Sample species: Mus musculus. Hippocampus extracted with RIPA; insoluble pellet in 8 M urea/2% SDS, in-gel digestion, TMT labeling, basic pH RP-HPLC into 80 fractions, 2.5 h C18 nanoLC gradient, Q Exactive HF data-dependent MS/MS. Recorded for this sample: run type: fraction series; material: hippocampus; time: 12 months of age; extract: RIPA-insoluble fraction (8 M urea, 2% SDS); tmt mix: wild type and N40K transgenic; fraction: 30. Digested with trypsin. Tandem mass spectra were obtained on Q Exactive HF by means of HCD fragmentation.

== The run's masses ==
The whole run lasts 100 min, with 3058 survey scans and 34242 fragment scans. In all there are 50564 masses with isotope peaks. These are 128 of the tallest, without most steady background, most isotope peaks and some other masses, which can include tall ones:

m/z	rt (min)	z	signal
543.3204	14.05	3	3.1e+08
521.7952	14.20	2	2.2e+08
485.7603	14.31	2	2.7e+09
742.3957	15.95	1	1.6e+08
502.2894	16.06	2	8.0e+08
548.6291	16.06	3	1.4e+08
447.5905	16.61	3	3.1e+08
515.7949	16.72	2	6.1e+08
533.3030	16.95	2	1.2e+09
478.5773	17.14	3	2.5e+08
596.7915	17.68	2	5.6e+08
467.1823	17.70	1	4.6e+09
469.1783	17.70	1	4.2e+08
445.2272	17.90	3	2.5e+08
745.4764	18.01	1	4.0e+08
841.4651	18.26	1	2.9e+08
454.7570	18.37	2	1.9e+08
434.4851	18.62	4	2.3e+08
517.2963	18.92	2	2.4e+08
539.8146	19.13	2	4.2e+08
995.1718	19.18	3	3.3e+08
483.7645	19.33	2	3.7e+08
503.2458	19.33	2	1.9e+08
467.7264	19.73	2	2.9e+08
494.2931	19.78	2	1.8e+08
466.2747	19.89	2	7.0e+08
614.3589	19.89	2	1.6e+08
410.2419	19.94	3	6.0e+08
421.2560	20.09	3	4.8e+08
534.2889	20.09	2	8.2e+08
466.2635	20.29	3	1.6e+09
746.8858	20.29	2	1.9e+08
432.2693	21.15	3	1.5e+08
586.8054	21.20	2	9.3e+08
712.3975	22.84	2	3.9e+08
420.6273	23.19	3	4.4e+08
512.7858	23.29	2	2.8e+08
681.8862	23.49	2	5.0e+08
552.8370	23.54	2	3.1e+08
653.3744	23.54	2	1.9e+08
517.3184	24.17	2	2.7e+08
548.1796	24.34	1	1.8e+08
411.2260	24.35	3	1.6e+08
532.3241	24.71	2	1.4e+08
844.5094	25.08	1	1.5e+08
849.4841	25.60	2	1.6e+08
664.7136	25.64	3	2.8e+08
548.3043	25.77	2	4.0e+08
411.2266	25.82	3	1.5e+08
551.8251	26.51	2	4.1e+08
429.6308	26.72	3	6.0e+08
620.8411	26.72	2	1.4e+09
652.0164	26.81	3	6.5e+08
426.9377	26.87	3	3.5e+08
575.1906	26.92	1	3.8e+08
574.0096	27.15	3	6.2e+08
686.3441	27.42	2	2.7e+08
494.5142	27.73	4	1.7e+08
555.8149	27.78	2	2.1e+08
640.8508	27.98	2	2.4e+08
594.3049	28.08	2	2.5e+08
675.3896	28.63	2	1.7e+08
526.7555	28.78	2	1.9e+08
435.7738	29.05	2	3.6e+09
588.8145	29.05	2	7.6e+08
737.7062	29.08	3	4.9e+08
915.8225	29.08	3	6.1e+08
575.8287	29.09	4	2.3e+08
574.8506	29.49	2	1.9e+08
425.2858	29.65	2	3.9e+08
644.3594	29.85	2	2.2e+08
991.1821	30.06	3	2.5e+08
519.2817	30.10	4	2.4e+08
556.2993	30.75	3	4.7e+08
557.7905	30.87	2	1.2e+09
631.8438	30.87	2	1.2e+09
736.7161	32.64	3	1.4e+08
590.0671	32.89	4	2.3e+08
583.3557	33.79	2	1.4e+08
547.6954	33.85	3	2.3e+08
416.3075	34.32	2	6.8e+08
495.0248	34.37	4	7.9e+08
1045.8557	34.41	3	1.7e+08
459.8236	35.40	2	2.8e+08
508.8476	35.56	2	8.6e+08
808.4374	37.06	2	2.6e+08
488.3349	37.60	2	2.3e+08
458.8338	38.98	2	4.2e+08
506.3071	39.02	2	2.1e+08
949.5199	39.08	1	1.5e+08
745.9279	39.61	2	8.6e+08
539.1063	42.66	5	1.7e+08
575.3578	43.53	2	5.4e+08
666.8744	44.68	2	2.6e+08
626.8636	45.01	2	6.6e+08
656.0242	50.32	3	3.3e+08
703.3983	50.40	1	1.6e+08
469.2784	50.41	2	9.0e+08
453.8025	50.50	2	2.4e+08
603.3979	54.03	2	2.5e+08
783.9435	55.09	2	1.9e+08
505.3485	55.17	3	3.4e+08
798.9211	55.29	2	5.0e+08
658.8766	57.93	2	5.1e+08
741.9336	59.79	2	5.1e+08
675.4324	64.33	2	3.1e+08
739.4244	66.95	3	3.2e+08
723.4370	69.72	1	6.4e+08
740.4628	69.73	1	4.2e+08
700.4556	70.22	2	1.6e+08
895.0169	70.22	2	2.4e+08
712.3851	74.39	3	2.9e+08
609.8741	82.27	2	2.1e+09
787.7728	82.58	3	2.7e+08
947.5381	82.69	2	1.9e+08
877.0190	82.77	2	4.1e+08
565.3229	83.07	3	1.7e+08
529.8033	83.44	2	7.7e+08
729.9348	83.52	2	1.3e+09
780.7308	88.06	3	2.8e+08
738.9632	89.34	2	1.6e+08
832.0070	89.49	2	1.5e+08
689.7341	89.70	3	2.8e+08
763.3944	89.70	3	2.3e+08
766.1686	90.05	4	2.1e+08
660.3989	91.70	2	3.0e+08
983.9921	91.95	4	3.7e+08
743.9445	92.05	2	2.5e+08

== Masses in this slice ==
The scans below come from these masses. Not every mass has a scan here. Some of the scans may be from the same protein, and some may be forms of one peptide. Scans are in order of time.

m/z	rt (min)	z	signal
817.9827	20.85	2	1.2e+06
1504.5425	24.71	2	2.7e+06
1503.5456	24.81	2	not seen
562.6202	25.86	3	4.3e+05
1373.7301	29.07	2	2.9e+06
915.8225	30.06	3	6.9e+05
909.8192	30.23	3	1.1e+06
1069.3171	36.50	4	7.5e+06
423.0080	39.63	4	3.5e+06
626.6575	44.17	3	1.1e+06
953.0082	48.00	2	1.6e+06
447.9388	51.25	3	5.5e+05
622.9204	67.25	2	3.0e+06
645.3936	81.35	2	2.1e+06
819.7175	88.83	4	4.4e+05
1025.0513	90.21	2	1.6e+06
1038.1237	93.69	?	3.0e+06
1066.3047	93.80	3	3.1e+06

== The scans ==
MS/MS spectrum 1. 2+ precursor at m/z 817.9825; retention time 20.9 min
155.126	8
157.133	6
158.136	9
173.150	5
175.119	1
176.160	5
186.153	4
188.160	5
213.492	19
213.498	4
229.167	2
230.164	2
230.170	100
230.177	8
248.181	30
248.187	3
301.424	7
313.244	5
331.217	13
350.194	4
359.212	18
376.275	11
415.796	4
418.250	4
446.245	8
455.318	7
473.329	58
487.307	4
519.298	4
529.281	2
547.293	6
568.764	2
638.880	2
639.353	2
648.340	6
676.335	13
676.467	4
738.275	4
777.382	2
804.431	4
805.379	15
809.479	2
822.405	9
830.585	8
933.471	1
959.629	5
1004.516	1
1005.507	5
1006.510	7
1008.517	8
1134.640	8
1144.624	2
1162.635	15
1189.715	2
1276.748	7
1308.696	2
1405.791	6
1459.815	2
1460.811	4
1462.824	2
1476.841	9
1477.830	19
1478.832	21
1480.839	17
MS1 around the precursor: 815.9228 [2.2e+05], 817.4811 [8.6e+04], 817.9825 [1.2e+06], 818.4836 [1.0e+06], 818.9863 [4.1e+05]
Explained peaks:
y1+ +K(tmt): 376.275
y2+ +P: 473.329
y3+ +K(tmt): 830.585
y4+ +E: 959.629
y6+ +TE: 1189.715
y7+ +S: 1276.748
y7++: 638.880
b1+ +(tmt)-E: 359.212
b2+ +S: 446.245
b3+ +T: 547.293
b4+ +E: 676.335
b5+ +E: 805.379
b6+ +K(tmt): 1162.635
y2-H2O+: 455.318
b3-H2O+: 529.281
b6-H2O+: 1144.624
a1+: 331.217
a2+: 418.250
a3+: 519.298
a4+: 648.340
a5+: 777.382
a6+: 1134.640
intact tag: 230.170
Peptide candidates: {"(tmt)-ESTEEK(tmt)PK(tmt)": "almost certain, 99%"}
Source protein: Brain acid soluble protein 1 (Basp1, Q91XV3)

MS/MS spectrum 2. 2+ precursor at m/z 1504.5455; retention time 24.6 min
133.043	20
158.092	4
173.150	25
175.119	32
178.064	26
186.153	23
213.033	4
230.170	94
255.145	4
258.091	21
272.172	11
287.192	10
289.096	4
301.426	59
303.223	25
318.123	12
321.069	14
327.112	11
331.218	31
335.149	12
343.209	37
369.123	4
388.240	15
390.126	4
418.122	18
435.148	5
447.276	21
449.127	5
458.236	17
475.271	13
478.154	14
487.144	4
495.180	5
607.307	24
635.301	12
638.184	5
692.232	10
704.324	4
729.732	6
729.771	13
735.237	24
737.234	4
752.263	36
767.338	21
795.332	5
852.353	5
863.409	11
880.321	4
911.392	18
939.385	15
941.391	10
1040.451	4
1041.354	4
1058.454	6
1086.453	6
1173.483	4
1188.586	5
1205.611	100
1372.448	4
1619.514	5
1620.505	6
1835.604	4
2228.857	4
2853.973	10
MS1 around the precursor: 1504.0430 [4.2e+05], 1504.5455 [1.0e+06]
Explained peaks:
y1+ +R: 175.119
y2+ +C(cam): 335.149
y3+ +C(cam): 495.180
y5+ +PC(cam): 752.263
y6+ +Q: 880.321
b1+ +(tmt)-T: 331.218
b2+ +G: 388.240
b3+ +S: 475.271
b4+ +C(cam): 635.301
b5+ +C(cam): 795.332
b6+ +G: 852.353
b7+ +S: 939.385
b8+ +F: 1086.453
b9+ +S: 1173.483
y1-NH3+: 158.092
y2-NH3+: 318.123
y3-NH3+: 478.154
y4-NH3+: 638.184
y5-NH3+: 735.237
a1+: 303.223
a3+: 447.276
a4+: 607.307
a5+: 767.338
a7+: 911.392
a8+: 1058.454
internal-PC(cam)C(cam): 418.122
internal-C(cam)C(cam)Q: 449.127
imm. C(cam): 133.043
intact tag: 230.170
Peptide candidates: {"(tmt)-TGSC(cam)C(cam)GSFSSQSC(cam)GGGC(cam)C(cam)QPC(cam)C(cam)C(cam)R isolated at M+2": "highly likely, 85%", "(tmt)-TGSC(cam)C(cam)GSFSSQSC(cam)GGGC(cam)C(cam)Q(deam)PC(cam)C(cam)C(cam)R isolated at M+1": "less likely, 10%"}
Source protein: Keratin associated protein 2-21 (Krtap2-4, Q9D3H4) (or a close relative), a common contaminant

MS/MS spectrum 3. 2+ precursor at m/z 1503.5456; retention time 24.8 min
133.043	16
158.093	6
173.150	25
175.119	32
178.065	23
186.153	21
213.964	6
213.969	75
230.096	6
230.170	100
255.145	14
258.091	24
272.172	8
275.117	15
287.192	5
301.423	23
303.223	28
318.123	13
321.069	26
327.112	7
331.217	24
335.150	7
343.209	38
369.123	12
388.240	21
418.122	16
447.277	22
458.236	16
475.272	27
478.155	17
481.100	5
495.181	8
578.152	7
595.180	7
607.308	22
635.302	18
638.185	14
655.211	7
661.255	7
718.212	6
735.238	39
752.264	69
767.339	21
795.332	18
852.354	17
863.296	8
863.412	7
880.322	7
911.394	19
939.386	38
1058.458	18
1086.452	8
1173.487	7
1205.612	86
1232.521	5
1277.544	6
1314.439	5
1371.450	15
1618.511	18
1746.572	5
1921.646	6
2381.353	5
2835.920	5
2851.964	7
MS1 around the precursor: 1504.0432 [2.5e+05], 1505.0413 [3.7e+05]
Explained peaks:
y1+ +R: 175.119
y2+ +C(cam): 335.150
y3+ +C(cam): 495.181
y4+ +C(cam): 655.211
y5+ +P: 752.264
y6+ +Q: 880.322
y10+: 1314.439
y11+ +G: 1371.450
y13+ +SC(cam): 1618.511
y14+ +Q: 1746.572
b1+ +(tmt)-T: 331.217
b2+ +G: 388.240
b3+ +S: 475.272
b4+ +C(cam): 635.302
b5+ +C(cam): 795.332
b6+ +G: 852.354
b7+ +S: 939.386
b8+ +F: 1086.452
b9+ +S: 1173.487
y1-NH3+: 158.093
y2-NH3+: 318.123
y3-NH3+: 478.155
y4-NH3+: 638.185
y5-NH3+: 735.238
y6-NH3+: 863.296
a1+: 303.223
a3+: 447.277
a4+: 607.308
a5+: 767.339
a7+: 911.394
a8+: 1058.458
internal-PC(cam)-CO: 230.096
internal-PC(cam): 258.091
internal-C(cam)C(cam): 321.069
internal-PC(cam)C(cam): 418.122
internal-C(cam)C(cam)C(cam): 481.100
internal-PC(cam)C(cam)C(cam): 578.152
imm. C(cam): 133.043
intact tag: 230.170
Peptide candidates: {"(tmt)-TGSC(cam)C(cam)GSFSSQSC(cam)GGGC(cam)C(cam)QPC(cam)C(cam)C(cam)R": "almost certain, 99%"}
Source protein: Keratin associated protein 2-21 (Krtap2-4, Q9D3H4) (or a close relative), a common contaminant

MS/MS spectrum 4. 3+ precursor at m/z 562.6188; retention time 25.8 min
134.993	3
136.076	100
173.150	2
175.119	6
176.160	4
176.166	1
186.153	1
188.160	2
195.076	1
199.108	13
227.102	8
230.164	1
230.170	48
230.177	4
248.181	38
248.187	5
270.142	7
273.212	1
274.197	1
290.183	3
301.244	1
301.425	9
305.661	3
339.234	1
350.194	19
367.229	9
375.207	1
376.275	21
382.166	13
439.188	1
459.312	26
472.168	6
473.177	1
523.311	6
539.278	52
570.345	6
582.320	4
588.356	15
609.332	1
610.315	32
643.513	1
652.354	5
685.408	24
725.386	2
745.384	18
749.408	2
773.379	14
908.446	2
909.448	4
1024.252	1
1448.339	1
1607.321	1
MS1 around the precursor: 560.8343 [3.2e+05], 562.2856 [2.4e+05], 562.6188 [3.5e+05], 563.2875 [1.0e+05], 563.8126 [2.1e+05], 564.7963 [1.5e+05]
Explained peaks:
y1+ +K(tmt): 376.275
y2+ +M(ox): 523.311
y3+ +E: 652.354
y4+ +P: 749.408
y4++: 375.207
b1+ +(tmt)-H: 367.229
b3+ +GD: 539.278
b3++: 270.142
b4+ +A: 610.315
b4++: 305.661
b5+ +Y: 773.379
y2-CH4SO+: 459.312
y3-CH4SO+: 588.356
y4-CH4SO+: 685.408
a1+: 339.234
a4+: 582.320
a5+: 745.384
internal-PE-CO: 199.108
internal-PE: 227.102
imm. Y: 136.076
intact tag: 230.170
Peptide candidates: {"(tmt)-HGDAYYPEM(ox)K(tmt) isolated at M+1": "almost certain, 99%"}
Source protein: Serine/threonine-protein kinase PAK 5 (Pak5, Q8C015)

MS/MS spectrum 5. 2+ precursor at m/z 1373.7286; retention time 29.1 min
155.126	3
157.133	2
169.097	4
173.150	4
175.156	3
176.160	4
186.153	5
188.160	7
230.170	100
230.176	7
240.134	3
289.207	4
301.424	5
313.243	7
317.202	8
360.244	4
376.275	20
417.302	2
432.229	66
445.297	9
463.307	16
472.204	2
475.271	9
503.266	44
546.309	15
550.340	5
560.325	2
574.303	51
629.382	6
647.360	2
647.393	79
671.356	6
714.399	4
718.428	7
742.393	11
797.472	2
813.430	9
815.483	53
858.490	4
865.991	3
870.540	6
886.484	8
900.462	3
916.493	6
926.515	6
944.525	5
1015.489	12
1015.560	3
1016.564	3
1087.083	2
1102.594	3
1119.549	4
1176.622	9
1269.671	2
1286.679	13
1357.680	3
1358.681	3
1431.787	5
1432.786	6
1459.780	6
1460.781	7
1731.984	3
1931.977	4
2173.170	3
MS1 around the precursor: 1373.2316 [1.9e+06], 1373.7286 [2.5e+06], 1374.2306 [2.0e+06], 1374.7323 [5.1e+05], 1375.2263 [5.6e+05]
Explained peaks:
y1+ +K(tmt): 376.275
y2+ +S: 463.307
y3+ +S: 550.340
y4+ +P: 647.393
y5+ +A: 718.428
y6+ +P: 815.483
y7+ +E: 944.525
y8+ +A: 1015.560
y9+ +S: 1102.594
y11+ +PS: 1286.679
y13++ +SK(tmt): 865.991
b1+ +(tmt)-S: 317.202
b2+ +D: 432.229
b3+ +A: 503.266
b4+ +A: 574.303
b5+ +P: 671.356
b6+ +A: 742.393
b7+ +A: 813.430
b8+ +S: 900.462
b9+ +D: 1015.489
b11+ +SK(tmt): 1459.780
y2-H2O+: 445.297
y4-H2O+: 629.382
y6-H2O+: 797.472
y7-H2O+: 926.515
a1+: 289.207
a3+: 475.271
a4+: 546.309
a6+: 714.399
a11+: 1431.787
internal-AP: 169.097
internal-AAP: 240.134
internal-PSSAE: 472.204
internal-DSK(tmt): 560.325
internal-SDSK(tmt): 647.360
intact tag: 230.170
y8+ isotope: 1016.564
a11+ isotope: 1432.786
b11+ isotope: 1460.781
Peptide candidates: {"(tmt)-SDAAPAASDSK(tmt)PSSAEPAPSSK(tmt) isolated at M+1": "almost certain, 99%"}
Source protein: Brain acid soluble protein 1 (Basp1, Q91XV3)

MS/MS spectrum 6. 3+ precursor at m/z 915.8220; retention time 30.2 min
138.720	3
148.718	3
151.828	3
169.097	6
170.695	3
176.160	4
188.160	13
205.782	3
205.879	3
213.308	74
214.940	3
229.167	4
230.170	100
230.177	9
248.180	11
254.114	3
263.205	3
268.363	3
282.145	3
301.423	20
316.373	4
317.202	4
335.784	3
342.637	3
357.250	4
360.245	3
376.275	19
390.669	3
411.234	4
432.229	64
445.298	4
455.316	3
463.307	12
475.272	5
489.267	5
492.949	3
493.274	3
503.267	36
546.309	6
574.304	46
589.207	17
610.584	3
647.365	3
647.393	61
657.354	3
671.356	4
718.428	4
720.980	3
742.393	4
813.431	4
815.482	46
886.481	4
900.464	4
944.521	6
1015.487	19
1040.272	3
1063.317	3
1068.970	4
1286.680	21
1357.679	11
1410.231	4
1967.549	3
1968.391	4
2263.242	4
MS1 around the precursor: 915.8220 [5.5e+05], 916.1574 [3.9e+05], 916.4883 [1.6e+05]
Explained peaks:
y1+ +K(tmt): 376.275
y2+ +S: 463.307
y4+ +PS: 647.393
y5+ +A: 718.428
y6+ +P: 815.482
y7+ +E: 944.521
y11+: 1286.680
b1+ +(tmt)-S: 317.202
b2+ +D: 432.229
b3+ +A: 503.267
b4+ +A: 574.304
b5+ +P: 671.356
b6+ +A: 742.393
b7+ +A: 813.431
b8+ +S: 900.464
b9+ +D: 1015.487
y2-H2O+: 445.298
a3+: 475.272
a4+: 546.309
internal-AP: 169.097
internal-K(tmt)P: 455.316
intact tag: 230.170
Peptide candidates: {"(tmt)-SDAAPAASDSK(tmt)PSSAEPAPSSK(tmt)": "almost certain, 99%"}
Source protein: Brain acid soluble protein 1 (Basp1, Q91XV3)

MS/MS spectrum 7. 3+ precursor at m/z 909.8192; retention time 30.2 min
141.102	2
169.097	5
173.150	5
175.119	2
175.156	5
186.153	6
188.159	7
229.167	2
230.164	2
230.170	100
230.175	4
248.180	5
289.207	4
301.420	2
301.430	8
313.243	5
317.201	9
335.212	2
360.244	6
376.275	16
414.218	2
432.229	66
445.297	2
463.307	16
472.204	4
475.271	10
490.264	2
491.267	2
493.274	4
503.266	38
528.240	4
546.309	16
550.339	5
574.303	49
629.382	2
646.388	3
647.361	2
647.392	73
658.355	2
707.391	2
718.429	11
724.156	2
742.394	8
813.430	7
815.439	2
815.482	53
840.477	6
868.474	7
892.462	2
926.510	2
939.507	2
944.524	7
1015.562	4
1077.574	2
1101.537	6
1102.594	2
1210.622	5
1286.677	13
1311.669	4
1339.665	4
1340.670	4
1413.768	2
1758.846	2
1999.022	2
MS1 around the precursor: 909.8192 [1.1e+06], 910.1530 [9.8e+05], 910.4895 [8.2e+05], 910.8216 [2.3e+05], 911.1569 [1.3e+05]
Against scan 6, the neutral mass is about 18.01 Da lighter. The peaks in common include that scan's b7+, y1+, y2+, y4+, y5+, y6+, y7+ and y11+.
Explained peaks:
y1+ +K(tmt): 376.275
y2+ +S: 463.307
y3+ +S: 550.339
y4+ +P: 647.392
y5+ +A: 718.429
y6+ +P: 815.482
y7+ +E: 944.524
y8+ +A: 1015.562
y9+ +S: 1102.594
y11+ +PS: 1286.677
y18++: 1077.574
b1+ +(tmt)-S: 317.201
b2+ +D: 432.229
b3+ +A: 503.266
b4+ +A: 574.303
b6+ +PA: 742.394
b7+ +A: 813.430
b15++: 892.462
y2-H2O+: 445.297
y4-H2O+: 629.382
y7-H2O+: 926.510
b2-H2O+: 414.218
a1+: 289.207
a3+: 475.271
a4+: 546.309
internal-AP-CO: 141.102
internal-AP: 169.097
internal-PSSAE: 472.204
intact tag: 230.170
Peptide candidates: {"(tmt)-SDAAPAASD(-h2o)SK(tmt)PSSAEPAPSSK(tmt)": "about even, 55%", "(tmt)-SDAAPAAS(-h2o)DSK(tmt)PSSAEPAPSSK(tmt)": "less likely, 20%", "(tmt)-SDAAPAASDS(-h2o)K(tmt)PSSAEPAPSSK(tmt)": "less likely, 20%"}
Source protein: Brain acid soluble protein 1 (Basp1, Q91XV3)

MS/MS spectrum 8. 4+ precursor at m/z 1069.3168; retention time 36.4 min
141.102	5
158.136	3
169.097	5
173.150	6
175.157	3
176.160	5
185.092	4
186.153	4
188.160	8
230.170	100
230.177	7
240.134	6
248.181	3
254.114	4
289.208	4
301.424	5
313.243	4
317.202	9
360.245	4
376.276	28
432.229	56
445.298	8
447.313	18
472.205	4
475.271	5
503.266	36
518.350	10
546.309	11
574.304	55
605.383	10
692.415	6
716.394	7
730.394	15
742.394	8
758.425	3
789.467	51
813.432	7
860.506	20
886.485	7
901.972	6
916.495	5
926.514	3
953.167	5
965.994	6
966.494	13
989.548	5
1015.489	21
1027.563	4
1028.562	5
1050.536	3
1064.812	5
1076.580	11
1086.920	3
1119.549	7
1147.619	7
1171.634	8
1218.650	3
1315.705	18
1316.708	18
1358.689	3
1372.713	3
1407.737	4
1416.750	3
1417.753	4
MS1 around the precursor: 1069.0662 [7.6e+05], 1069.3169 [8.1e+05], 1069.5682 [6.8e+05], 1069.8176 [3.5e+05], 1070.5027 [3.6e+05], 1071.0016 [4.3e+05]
Explained peaks:
y1+ +K(tmt): 376.276
y2+ +A: 447.313
y3+ +A: 518.350
y4+ +S: 605.383
y5+ +S: 692.415
y6+ +P: 789.467
y7+ +A: 860.506
y8+ +E: 989.548
y9+ +S: 1076.580
y10+ +A: 1147.619
y11+ +A: 1218.650
y12+ +P: 1315.705
y13+ +T: 1416.750
y20++: 1171.634
b1+ +(tmt)-S: 317.202
b2+ +D: 432.229
b3+ +A: 503.266
b4+ +A: 574.304
b6+ +PA: 742.394
b7+ +A: 813.432
b9+ +SD: 1015.489
b11++ +SK(tmt): 730.394
b16++: 965.994
a1+: 289.208
a3+: 475.271
a4+: 546.309
internal-AP-CO: 141.102
internal-AP: 169.097
internal-PS: 185.092
internal-AAP: 240.134
internal-SK(tmt): 445.298
internal-PSSAE: 472.205
internal-PSSK(tmt)E: 758.425
intact tag: 230.170
b16++ isotope: 966.494
y12+ isotope: 1316.708
y13+ isotope: 1417.753
Peptide candidates: {"(tmt)-SDAAPAASDSK(tmt)PSSAEPAPSSK(tmt)ETPAASEAPSSAAK(tmt) isolated at M+2": "almost certain, 99%"}
Source protein: Brain acid soluble protein 1 (Basp1, Q91XV3)

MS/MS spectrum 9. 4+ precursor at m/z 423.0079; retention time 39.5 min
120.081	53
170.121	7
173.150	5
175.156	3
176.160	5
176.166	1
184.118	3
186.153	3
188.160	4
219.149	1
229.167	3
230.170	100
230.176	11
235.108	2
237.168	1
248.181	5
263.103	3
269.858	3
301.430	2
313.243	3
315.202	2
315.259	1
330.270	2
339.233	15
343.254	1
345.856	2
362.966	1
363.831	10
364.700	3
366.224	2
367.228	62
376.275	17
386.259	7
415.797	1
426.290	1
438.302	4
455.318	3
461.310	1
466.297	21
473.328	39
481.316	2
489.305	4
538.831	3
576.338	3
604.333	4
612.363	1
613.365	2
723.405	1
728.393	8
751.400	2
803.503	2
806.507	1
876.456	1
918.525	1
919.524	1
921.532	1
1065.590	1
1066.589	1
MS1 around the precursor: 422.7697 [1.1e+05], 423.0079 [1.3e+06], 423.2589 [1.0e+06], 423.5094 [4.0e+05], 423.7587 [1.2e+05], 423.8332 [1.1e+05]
Explained peaks:
y1+ +K(tmt): 376.275
y2+ +P: 473.328
y2++: 237.168
y3++ +K(tmt): 415.797
y4++ +M: 481.316
y5++ +D: 538.831
y6++ +F: 612.363
b1+ +(tmt)-H: 367.228
b1++: 184.118
b2+ +V: 466.297
b3+ +F: 613.365
b4+ +D: 728.393
b4++: 364.700
y2-H2O+: 455.318
a1+: 339.233
a2+: 438.302
internal-FD-CO: 235.108
internal-FD: 263.103
internal-MK(tmt)-CO: 461.310
internal-MK(tmt): 489.305
internal-DMK(tmt): 604.333
internal-FDMK(tmt): 751.400
imm. F: 120.081
intact tag: 230.170
Peptide candidates: {"(tmt)-HVFDMK(tmt)PK(tmt)": "almost certain, 99%"}
Source protein: GTP-binding protein 4 (Gtpbp4, Q99ME9)

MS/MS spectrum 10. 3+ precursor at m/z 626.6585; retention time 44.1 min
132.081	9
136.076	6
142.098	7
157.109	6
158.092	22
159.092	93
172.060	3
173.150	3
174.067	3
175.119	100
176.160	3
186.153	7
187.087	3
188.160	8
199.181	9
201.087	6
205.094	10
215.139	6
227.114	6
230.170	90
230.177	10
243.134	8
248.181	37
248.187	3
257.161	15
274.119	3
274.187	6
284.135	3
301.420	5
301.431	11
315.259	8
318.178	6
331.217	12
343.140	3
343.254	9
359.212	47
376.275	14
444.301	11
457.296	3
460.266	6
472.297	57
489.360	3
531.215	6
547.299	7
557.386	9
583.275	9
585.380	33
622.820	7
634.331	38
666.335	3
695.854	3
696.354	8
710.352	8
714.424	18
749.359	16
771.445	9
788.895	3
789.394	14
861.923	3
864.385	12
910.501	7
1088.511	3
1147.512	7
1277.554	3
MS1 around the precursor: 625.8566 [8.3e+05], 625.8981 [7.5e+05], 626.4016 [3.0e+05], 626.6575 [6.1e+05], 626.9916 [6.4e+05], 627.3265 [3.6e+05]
Explained peaks:
y1+ +R: 175.119
y2+ +V: 274.187
y3+ +W: 460.266
y4+ +S: 547.299
y5+ +S: 634.331
y6+ +D: 749.359
y7+ +D: 864.385
b1+ +(tmt)-E: 359.212
b2+ +L: 472.297
b3+ +I: 585.380
b4+ +E: 714.424
b5+ +G: 771.445
b9++: 622.820
b10++ +S: 666.335
y1-H2O+: 157.109
y1-NH3+: 158.092
y2-NH3+: 257.161
y10-NH3+: 1147.512
a1+: 331.217
a2+: 444.301
a3+: 557.386
internal-IE-CO: 215.139
internal-IE: 243.134
internal-SW: 274.119
imm. W: 159.092
intact tag: 230.170
Peptide candidates: {"(tmt)-ELIEGSRDDSSWVR": "almost certain, 99%"}
Source protein: Dystonin (Dst, Q91ZU6)

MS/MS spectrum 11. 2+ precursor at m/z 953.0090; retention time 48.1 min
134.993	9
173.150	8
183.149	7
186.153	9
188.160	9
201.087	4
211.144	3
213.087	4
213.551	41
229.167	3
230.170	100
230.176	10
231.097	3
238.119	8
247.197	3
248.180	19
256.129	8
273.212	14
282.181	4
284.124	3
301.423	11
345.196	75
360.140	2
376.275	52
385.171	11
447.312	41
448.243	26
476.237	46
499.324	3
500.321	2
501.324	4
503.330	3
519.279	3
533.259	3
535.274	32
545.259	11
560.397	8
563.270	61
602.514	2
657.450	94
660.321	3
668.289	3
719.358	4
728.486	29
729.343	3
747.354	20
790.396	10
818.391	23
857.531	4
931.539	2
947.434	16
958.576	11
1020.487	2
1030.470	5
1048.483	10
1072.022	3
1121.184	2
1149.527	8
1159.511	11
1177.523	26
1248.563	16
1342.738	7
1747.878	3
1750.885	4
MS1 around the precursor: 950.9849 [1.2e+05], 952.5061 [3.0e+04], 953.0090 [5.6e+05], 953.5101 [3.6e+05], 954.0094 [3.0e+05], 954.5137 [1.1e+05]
Explained peaks:
y1+ +K(tmt): 376.275
y2+ +A: 447.312
y3+ +L: 560.397
y4+ +P: 657.450
y5+ +A: 728.486
y6+ +E: 857.531
y7+ +T: 958.576
y11+: 1342.738
b1+ +(tmt)-D: 345.196
b2+ +M: 476.237
b3+ +S: 563.270
b4+ +P: 660.321
b5+ +S: 747.354
b6+ +A: 818.391
b7+ +E: 947.434
b8+ +T: 1048.483
b9+ +E: 1177.523
b10+ +A: 1248.563
b3-H2O+: 545.259
b5-H2O+: 729.343
b8-H2O+: 1030.470
b9-H2O+: 1159.511
a2+: 448.243
a3+: 535.274
a5+: 719.358
a6+: 790.396
a8+: 1020.487
a9+: 1149.527
internal-PL-CO: 183.149
internal-AE: 201.087
internal-PL: 211.144
internal-ET-H2O: 213.087
internal-ET: 231.097
internal-PSA-H2O: 238.119
internal-PSA: 256.129
internal-APL: 282.181
internal-ETE: 360.140
internal-PSAE: 385.171
intact tag: 230.170
Peptide candidates: {"(tmt)-DMSPSAETEAPLAK(tmt)": "almost certain, 99%"}
Source protein: Microtubule-associated protein 4 (Map4, P27546)

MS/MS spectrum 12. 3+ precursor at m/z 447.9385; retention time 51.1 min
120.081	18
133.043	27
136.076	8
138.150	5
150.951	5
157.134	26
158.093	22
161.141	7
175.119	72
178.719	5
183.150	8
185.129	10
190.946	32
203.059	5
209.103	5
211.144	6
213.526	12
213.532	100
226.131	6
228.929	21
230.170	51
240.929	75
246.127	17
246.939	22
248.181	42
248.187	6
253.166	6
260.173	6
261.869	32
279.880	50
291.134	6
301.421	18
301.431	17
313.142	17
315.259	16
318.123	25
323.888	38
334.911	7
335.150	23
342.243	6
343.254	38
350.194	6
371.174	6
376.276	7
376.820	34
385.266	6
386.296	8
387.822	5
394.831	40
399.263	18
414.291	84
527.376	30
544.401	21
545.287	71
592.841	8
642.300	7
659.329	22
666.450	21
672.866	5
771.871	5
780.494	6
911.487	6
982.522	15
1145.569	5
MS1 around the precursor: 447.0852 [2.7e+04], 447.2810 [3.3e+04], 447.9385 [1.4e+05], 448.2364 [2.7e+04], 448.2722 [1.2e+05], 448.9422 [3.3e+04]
Explained peaks:
y1+ +R: 175.119
y2+ +C(cam): 335.150
y4+ +PL: 545.287
y5+ +N: 659.329
b1+ +(tmt)-L: 343.254
b2+ +A: 414.291
b3+ +L: 527.376
b4++ +R: 342.243
b5++ +N: 399.263
y1-NH3+: 158.093
y2-NH3+: 318.123
y5-NH3+: 642.300
y7-NH3+: 911.487
y8-NH3+: 982.522
b4-NH3+: 666.450
b5-NH3+: 780.494
a1+: 315.259
a2+: 386.296
internal-PLC(cam): 371.174
imm. C(cam): 133.043
intact tag: 230.170
Peptide candidates: {"(tmt)-LALRNPLC(cam)R": "almost certain, 99%"}
Source protein: Islet cell autoantigen 1 (Ica1, P97411)

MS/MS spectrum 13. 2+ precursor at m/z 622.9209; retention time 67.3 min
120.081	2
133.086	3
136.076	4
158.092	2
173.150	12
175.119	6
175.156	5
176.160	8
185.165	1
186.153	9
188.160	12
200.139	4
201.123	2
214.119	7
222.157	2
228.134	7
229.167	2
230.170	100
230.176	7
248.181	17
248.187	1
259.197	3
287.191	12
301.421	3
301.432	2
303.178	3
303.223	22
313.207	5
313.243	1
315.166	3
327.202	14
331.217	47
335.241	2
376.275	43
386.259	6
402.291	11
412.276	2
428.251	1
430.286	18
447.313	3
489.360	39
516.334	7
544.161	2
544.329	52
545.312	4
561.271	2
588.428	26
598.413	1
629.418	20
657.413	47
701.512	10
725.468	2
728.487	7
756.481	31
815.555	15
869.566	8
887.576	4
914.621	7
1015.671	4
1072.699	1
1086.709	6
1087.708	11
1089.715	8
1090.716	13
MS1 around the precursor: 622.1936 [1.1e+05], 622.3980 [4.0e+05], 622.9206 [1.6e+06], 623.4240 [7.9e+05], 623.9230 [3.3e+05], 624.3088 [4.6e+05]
Explained peaks:
y1+ +K(tmt): 376.275
y2+ +L: 489.360
y3+ +V: 588.428
y4+ +L: 701.512
y5+ +N: 815.555
y6+ +V: 914.621
b1+ +(tmt)-T: 331.217
b2+ +V: 430.286
b3+ +N: 544.329
b4+ +L: 657.413
b5+ +V: 756.481
b6+ +L: 869.566
b2-H2O+: 412.276
a1+: 303.223
a2+: 402.291
a3+: 516.334
a4+: 629.418
a5+: 728.487
internal-NL-CO: 200.139
internal-VN: 214.119
internal-NL: 228.134
internal-VNL: 327.202
intact tag: 230.170
Peptide candidates: {"(tmt)-TVNLVLK(tmt)": "almost certain, 99%"}
Source protein: Dystonin (Dst, Q91ZU6)

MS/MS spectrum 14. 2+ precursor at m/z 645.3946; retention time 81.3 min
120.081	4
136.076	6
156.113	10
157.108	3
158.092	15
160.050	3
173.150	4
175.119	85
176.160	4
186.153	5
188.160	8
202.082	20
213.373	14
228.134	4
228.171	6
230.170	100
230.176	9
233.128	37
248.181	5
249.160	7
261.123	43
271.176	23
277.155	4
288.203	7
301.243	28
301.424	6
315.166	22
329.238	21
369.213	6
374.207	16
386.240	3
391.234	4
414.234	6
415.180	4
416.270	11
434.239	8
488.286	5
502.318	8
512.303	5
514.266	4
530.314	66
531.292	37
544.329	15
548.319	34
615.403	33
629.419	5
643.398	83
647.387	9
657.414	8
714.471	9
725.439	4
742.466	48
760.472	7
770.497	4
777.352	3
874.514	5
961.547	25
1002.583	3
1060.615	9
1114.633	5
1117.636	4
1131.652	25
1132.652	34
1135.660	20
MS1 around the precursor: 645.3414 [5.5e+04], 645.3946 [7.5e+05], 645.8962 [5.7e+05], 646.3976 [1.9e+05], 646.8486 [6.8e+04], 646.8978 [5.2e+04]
Explained peaks:
y1+ +R: 175.119
y2+ +L: 288.203
y4+ +PY: 548.319
y5+ +V: 647.387
y6+ +L: 760.472
y7+ +N: 874.514
y8+ +S: 961.547
b1+ +(tmt)-V: 329.238
b2+ +S: 416.270
b3+ +N: 530.314
b4+ +L: 643.398
b5+ +V: 742.466
b7+ +PY: 1002.583
y1-H2O+: 157.108
y1-NH3+: 158.092
y2-NH3+: 271.176
y3-NH3+: 434.239
y4-NH3+: 531.292
b3-H2O+: 512.303
b5-NH3+: 725.439
a1+: 301.243
a3+: 502.318
a4+: 615.403
a5+: 714.471
internal-SN: 202.082
internal-NL: 228.134
internal-PY-CO: 233.128
internal-YL-CO: 249.160
internal-PY: 261.123
internal-YL: 277.155
internal-SNL: 315.166
internal-PYL: 374.207
internal-SNLV: 414.234
imm. Y: 136.076
intact tag: 230.170
Peptide candidates: {"(tmt)-VSNLVPYLR": "almost certain, 99%"}
Source protein: ATP-binding cassette sub-family G member 1 (Abcg1, Q64343)

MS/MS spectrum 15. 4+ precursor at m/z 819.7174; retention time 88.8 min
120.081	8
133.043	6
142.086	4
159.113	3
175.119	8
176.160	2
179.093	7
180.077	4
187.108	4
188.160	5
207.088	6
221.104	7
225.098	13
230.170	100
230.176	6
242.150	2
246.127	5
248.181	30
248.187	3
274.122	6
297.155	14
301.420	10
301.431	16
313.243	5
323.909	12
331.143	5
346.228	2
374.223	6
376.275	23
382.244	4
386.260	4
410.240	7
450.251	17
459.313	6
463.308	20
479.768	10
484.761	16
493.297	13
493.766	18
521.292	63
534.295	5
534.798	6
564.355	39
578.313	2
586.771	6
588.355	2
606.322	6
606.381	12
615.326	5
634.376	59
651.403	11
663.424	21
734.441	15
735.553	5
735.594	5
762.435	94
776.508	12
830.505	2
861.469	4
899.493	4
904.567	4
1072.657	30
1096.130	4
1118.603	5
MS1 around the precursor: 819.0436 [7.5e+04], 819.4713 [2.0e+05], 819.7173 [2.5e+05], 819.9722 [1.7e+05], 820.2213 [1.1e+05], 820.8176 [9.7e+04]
Explained peaks:
y1+ +K(tmt): 376.275
y2+ +S: 463.308
y3+ +T: 564.355
y4+ +V: 663.424
y5+ +L: 776.508
y6+ +Q: 904.567
y8+ +PA: 1072.657
y11++ +ETK(tmt): 830.505
b2+ +(tmt)-GS: 374.223
b3+ +F: 521.292
b4+ +I: 634.376
b5+ +Q: 762.435
b6+ +H: 899.493
b6++: 450.251
b7++ +S: 493.766
b10++ +VSG: 615.326
b7-H2O++: 484.761
b8-H2O++: 534.295
b10-H2O++: 606.322
a2+: 346.228
a3+: 493.297
a4+: 606.381
a5+: 734.441
internal-SV-CO: 159.113
internal-SV: 187.108
internal-HS-H2O: 207.088
internal-HS: 225.098
internal-IQ: 242.150
internal-LC(cam)-CO: 246.127
internal-LC(cam): 274.122
internal-PAQ: 297.155
internal-GLC(cam): 331.143
internal-PAQL: 410.240
internal-TK(tmt): 459.313
internal-ETK(tmt): 588.355
imm. F: 120.081
imm. C(cam): 133.043
intact tag: 230.170
b8-H2O++ isotope: 534.798
Peptide candidates: {"(tmt)-GSFIQHSVSGLC(cam)LETK(tmt)PAQLVTSK(tmt) isolated at M+1": "almost certain, 99%"}
Source protein: Polypeptide N-acetylgalactosaminyltransferase 16 (Galnt16, Q9JJ61)

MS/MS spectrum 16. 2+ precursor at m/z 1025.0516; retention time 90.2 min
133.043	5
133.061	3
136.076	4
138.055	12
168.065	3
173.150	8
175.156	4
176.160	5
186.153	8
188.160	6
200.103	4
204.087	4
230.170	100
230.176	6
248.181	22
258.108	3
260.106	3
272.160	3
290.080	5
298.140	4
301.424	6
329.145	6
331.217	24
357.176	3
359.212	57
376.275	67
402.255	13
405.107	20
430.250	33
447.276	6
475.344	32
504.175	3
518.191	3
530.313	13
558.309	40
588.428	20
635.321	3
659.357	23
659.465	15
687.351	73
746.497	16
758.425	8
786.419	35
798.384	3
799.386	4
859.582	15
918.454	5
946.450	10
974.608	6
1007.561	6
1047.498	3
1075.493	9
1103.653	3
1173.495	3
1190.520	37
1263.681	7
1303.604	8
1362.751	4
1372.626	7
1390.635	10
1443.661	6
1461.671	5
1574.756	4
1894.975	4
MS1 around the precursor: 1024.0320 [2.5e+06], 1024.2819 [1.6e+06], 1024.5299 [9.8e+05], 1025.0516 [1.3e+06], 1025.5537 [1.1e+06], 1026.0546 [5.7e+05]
Explained peaks:
y1+ +K(tmt): 376.275
y2+ +V: 475.344
y3+ +L: 588.428
y4+ +A: 659.465
y5+ +S: 746.497
y6+ +L: 859.582
y7+ +D: 974.608
y8+ +E: 1103.653
y9+ +C(cam): 1263.681
y10+ +V: 1362.751
b1+ +(tmt)-E: 359.212
b2+ +A: 430.250
b3+ +Q: 558.309
b4+ +E: 687.351
b5+ +V: 786.419
b6+ +C(cam): 946.450
b7+ +E: 1075.493
b8+ +D: 1190.520
b9+ +L: 1303.604
b10+ +S: 1390.635
b11+ +A: 1461.671
b12+ +L: 1574.756
b8-NH3+: 1173.495
b10-H2O+: 1372.626
b11-H2O+: 1443.661
a1+: 331.217
a2+: 402.255
a3+: 530.313
a4+: 659.357
a5+: 758.425
a6+: 918.454
a7+: 1047.498
internal-AQ: 200.103
internal-QE: 258.108
internal-VC(cam): 260.106
internal-LSA: 272.160
internal-C(cam)E: 290.080
internal-AQE: 329.145
internal-QEV: 357.176
internal-C(cam)ED: 405.107
internal-VC(cam)ED: 504.175
internal-EVC(cam)E: 518.191
imm. C(cam): 133.043
intact tag: 230.170
Peptide candidates: {"(tmt)-EAQEVC(cam)EDLSALVK(tmt)": "almost certain, 99%"}
Source protein: Dystonin (Dst, Q91ZU6)

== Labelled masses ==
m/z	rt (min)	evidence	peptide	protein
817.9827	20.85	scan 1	(tmt)-ESTEEK(tmt)PK(tmt)	Basp1
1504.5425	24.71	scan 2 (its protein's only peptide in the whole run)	(tmt)-TGSC(cam)C(cam)GSFSSQSC(cam)GGGC(cam)C(cam)QPC(cam)C(cam)C(cam)R isolated at M+2	Krtap2-4 (or a close relative), a contaminant (rests on one peptide)
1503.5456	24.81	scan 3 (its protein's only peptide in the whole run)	(tmt)-TGSC(cam)C(cam)GSFSSQSC(cam)GGGC(cam)C(cam)QPC(cam)C(cam)C(cam)R	Krtap2-4 (or a close relative), a contaminant (rests on one peptide)
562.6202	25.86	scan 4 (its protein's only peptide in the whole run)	(tmt)-HGDAYYPEM(ox)K(tmt) isolated at M+1	Pak5 (rests on one peptide)
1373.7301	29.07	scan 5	(tmt)-SDAAPAASDSK(tmt)PSSAEPAPSSK(tmt) isolated at M+1	Basp1
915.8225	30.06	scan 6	(tmt)-SDAAPAASDSK(tmt)PSSAEPAPSSK(tmt)	Basp1
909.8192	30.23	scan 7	(tmt)-SDAAPAASD(-h2o)SK(tmt)PSSAEPAPSSK(tmt) (site uncertain)	Basp1
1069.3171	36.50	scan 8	(tmt)-SDAAPAASDSK(tmt)PSSAEPAPSSK(tmt)ETPAASEAPSSAAK(tmt) isolated at M+2	Basp1
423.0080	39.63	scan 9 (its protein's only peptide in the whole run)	(tmt)-HVFDMK(tmt)PK(tmt)	Gtpbp4 (rests on one peptide)
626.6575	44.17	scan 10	(tmt)-ELIEGSRDDSSWVR	Dst
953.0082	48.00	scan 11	(tmt)-DMSPSAETEAPLAK(tmt)	Map4
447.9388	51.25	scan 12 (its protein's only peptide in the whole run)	(tmt)-LALRNPLC(cam)R	Ica1 (rests on one peptide)
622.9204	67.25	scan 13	(tmt)-TVNLVLK(tmt)	Dst
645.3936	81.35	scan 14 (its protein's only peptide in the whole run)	(tmt)-VSNLVPYLR	Abcg1 (rests on one peptide)
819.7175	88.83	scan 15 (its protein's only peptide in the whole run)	(tmt)-GSFIQHSVSGLC(cam)LETK(tmt)PAQLVTSK(tmt) isolated at M+1	Galnt16 (rests on one peptide)
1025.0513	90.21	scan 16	(tmt)-EAQEVC(cam)EDLSALVK(tmt)	Dst
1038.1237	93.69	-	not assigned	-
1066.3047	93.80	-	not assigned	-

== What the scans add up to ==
- Scans 1, 5, 6, 7 and 8: 3 peptides of Brain acid soluble protein 1 (Basp1, Q91XV3). These scans cover residues 53-60 and 160-195 of its 226 residues.
- Scans 10, 13 and 16: 3 peptides of Dystonin (Dst, Q91ZU6). These scans cover residues 1172-1178, 4726-4739 and 6702-6715 of its 7393 residues.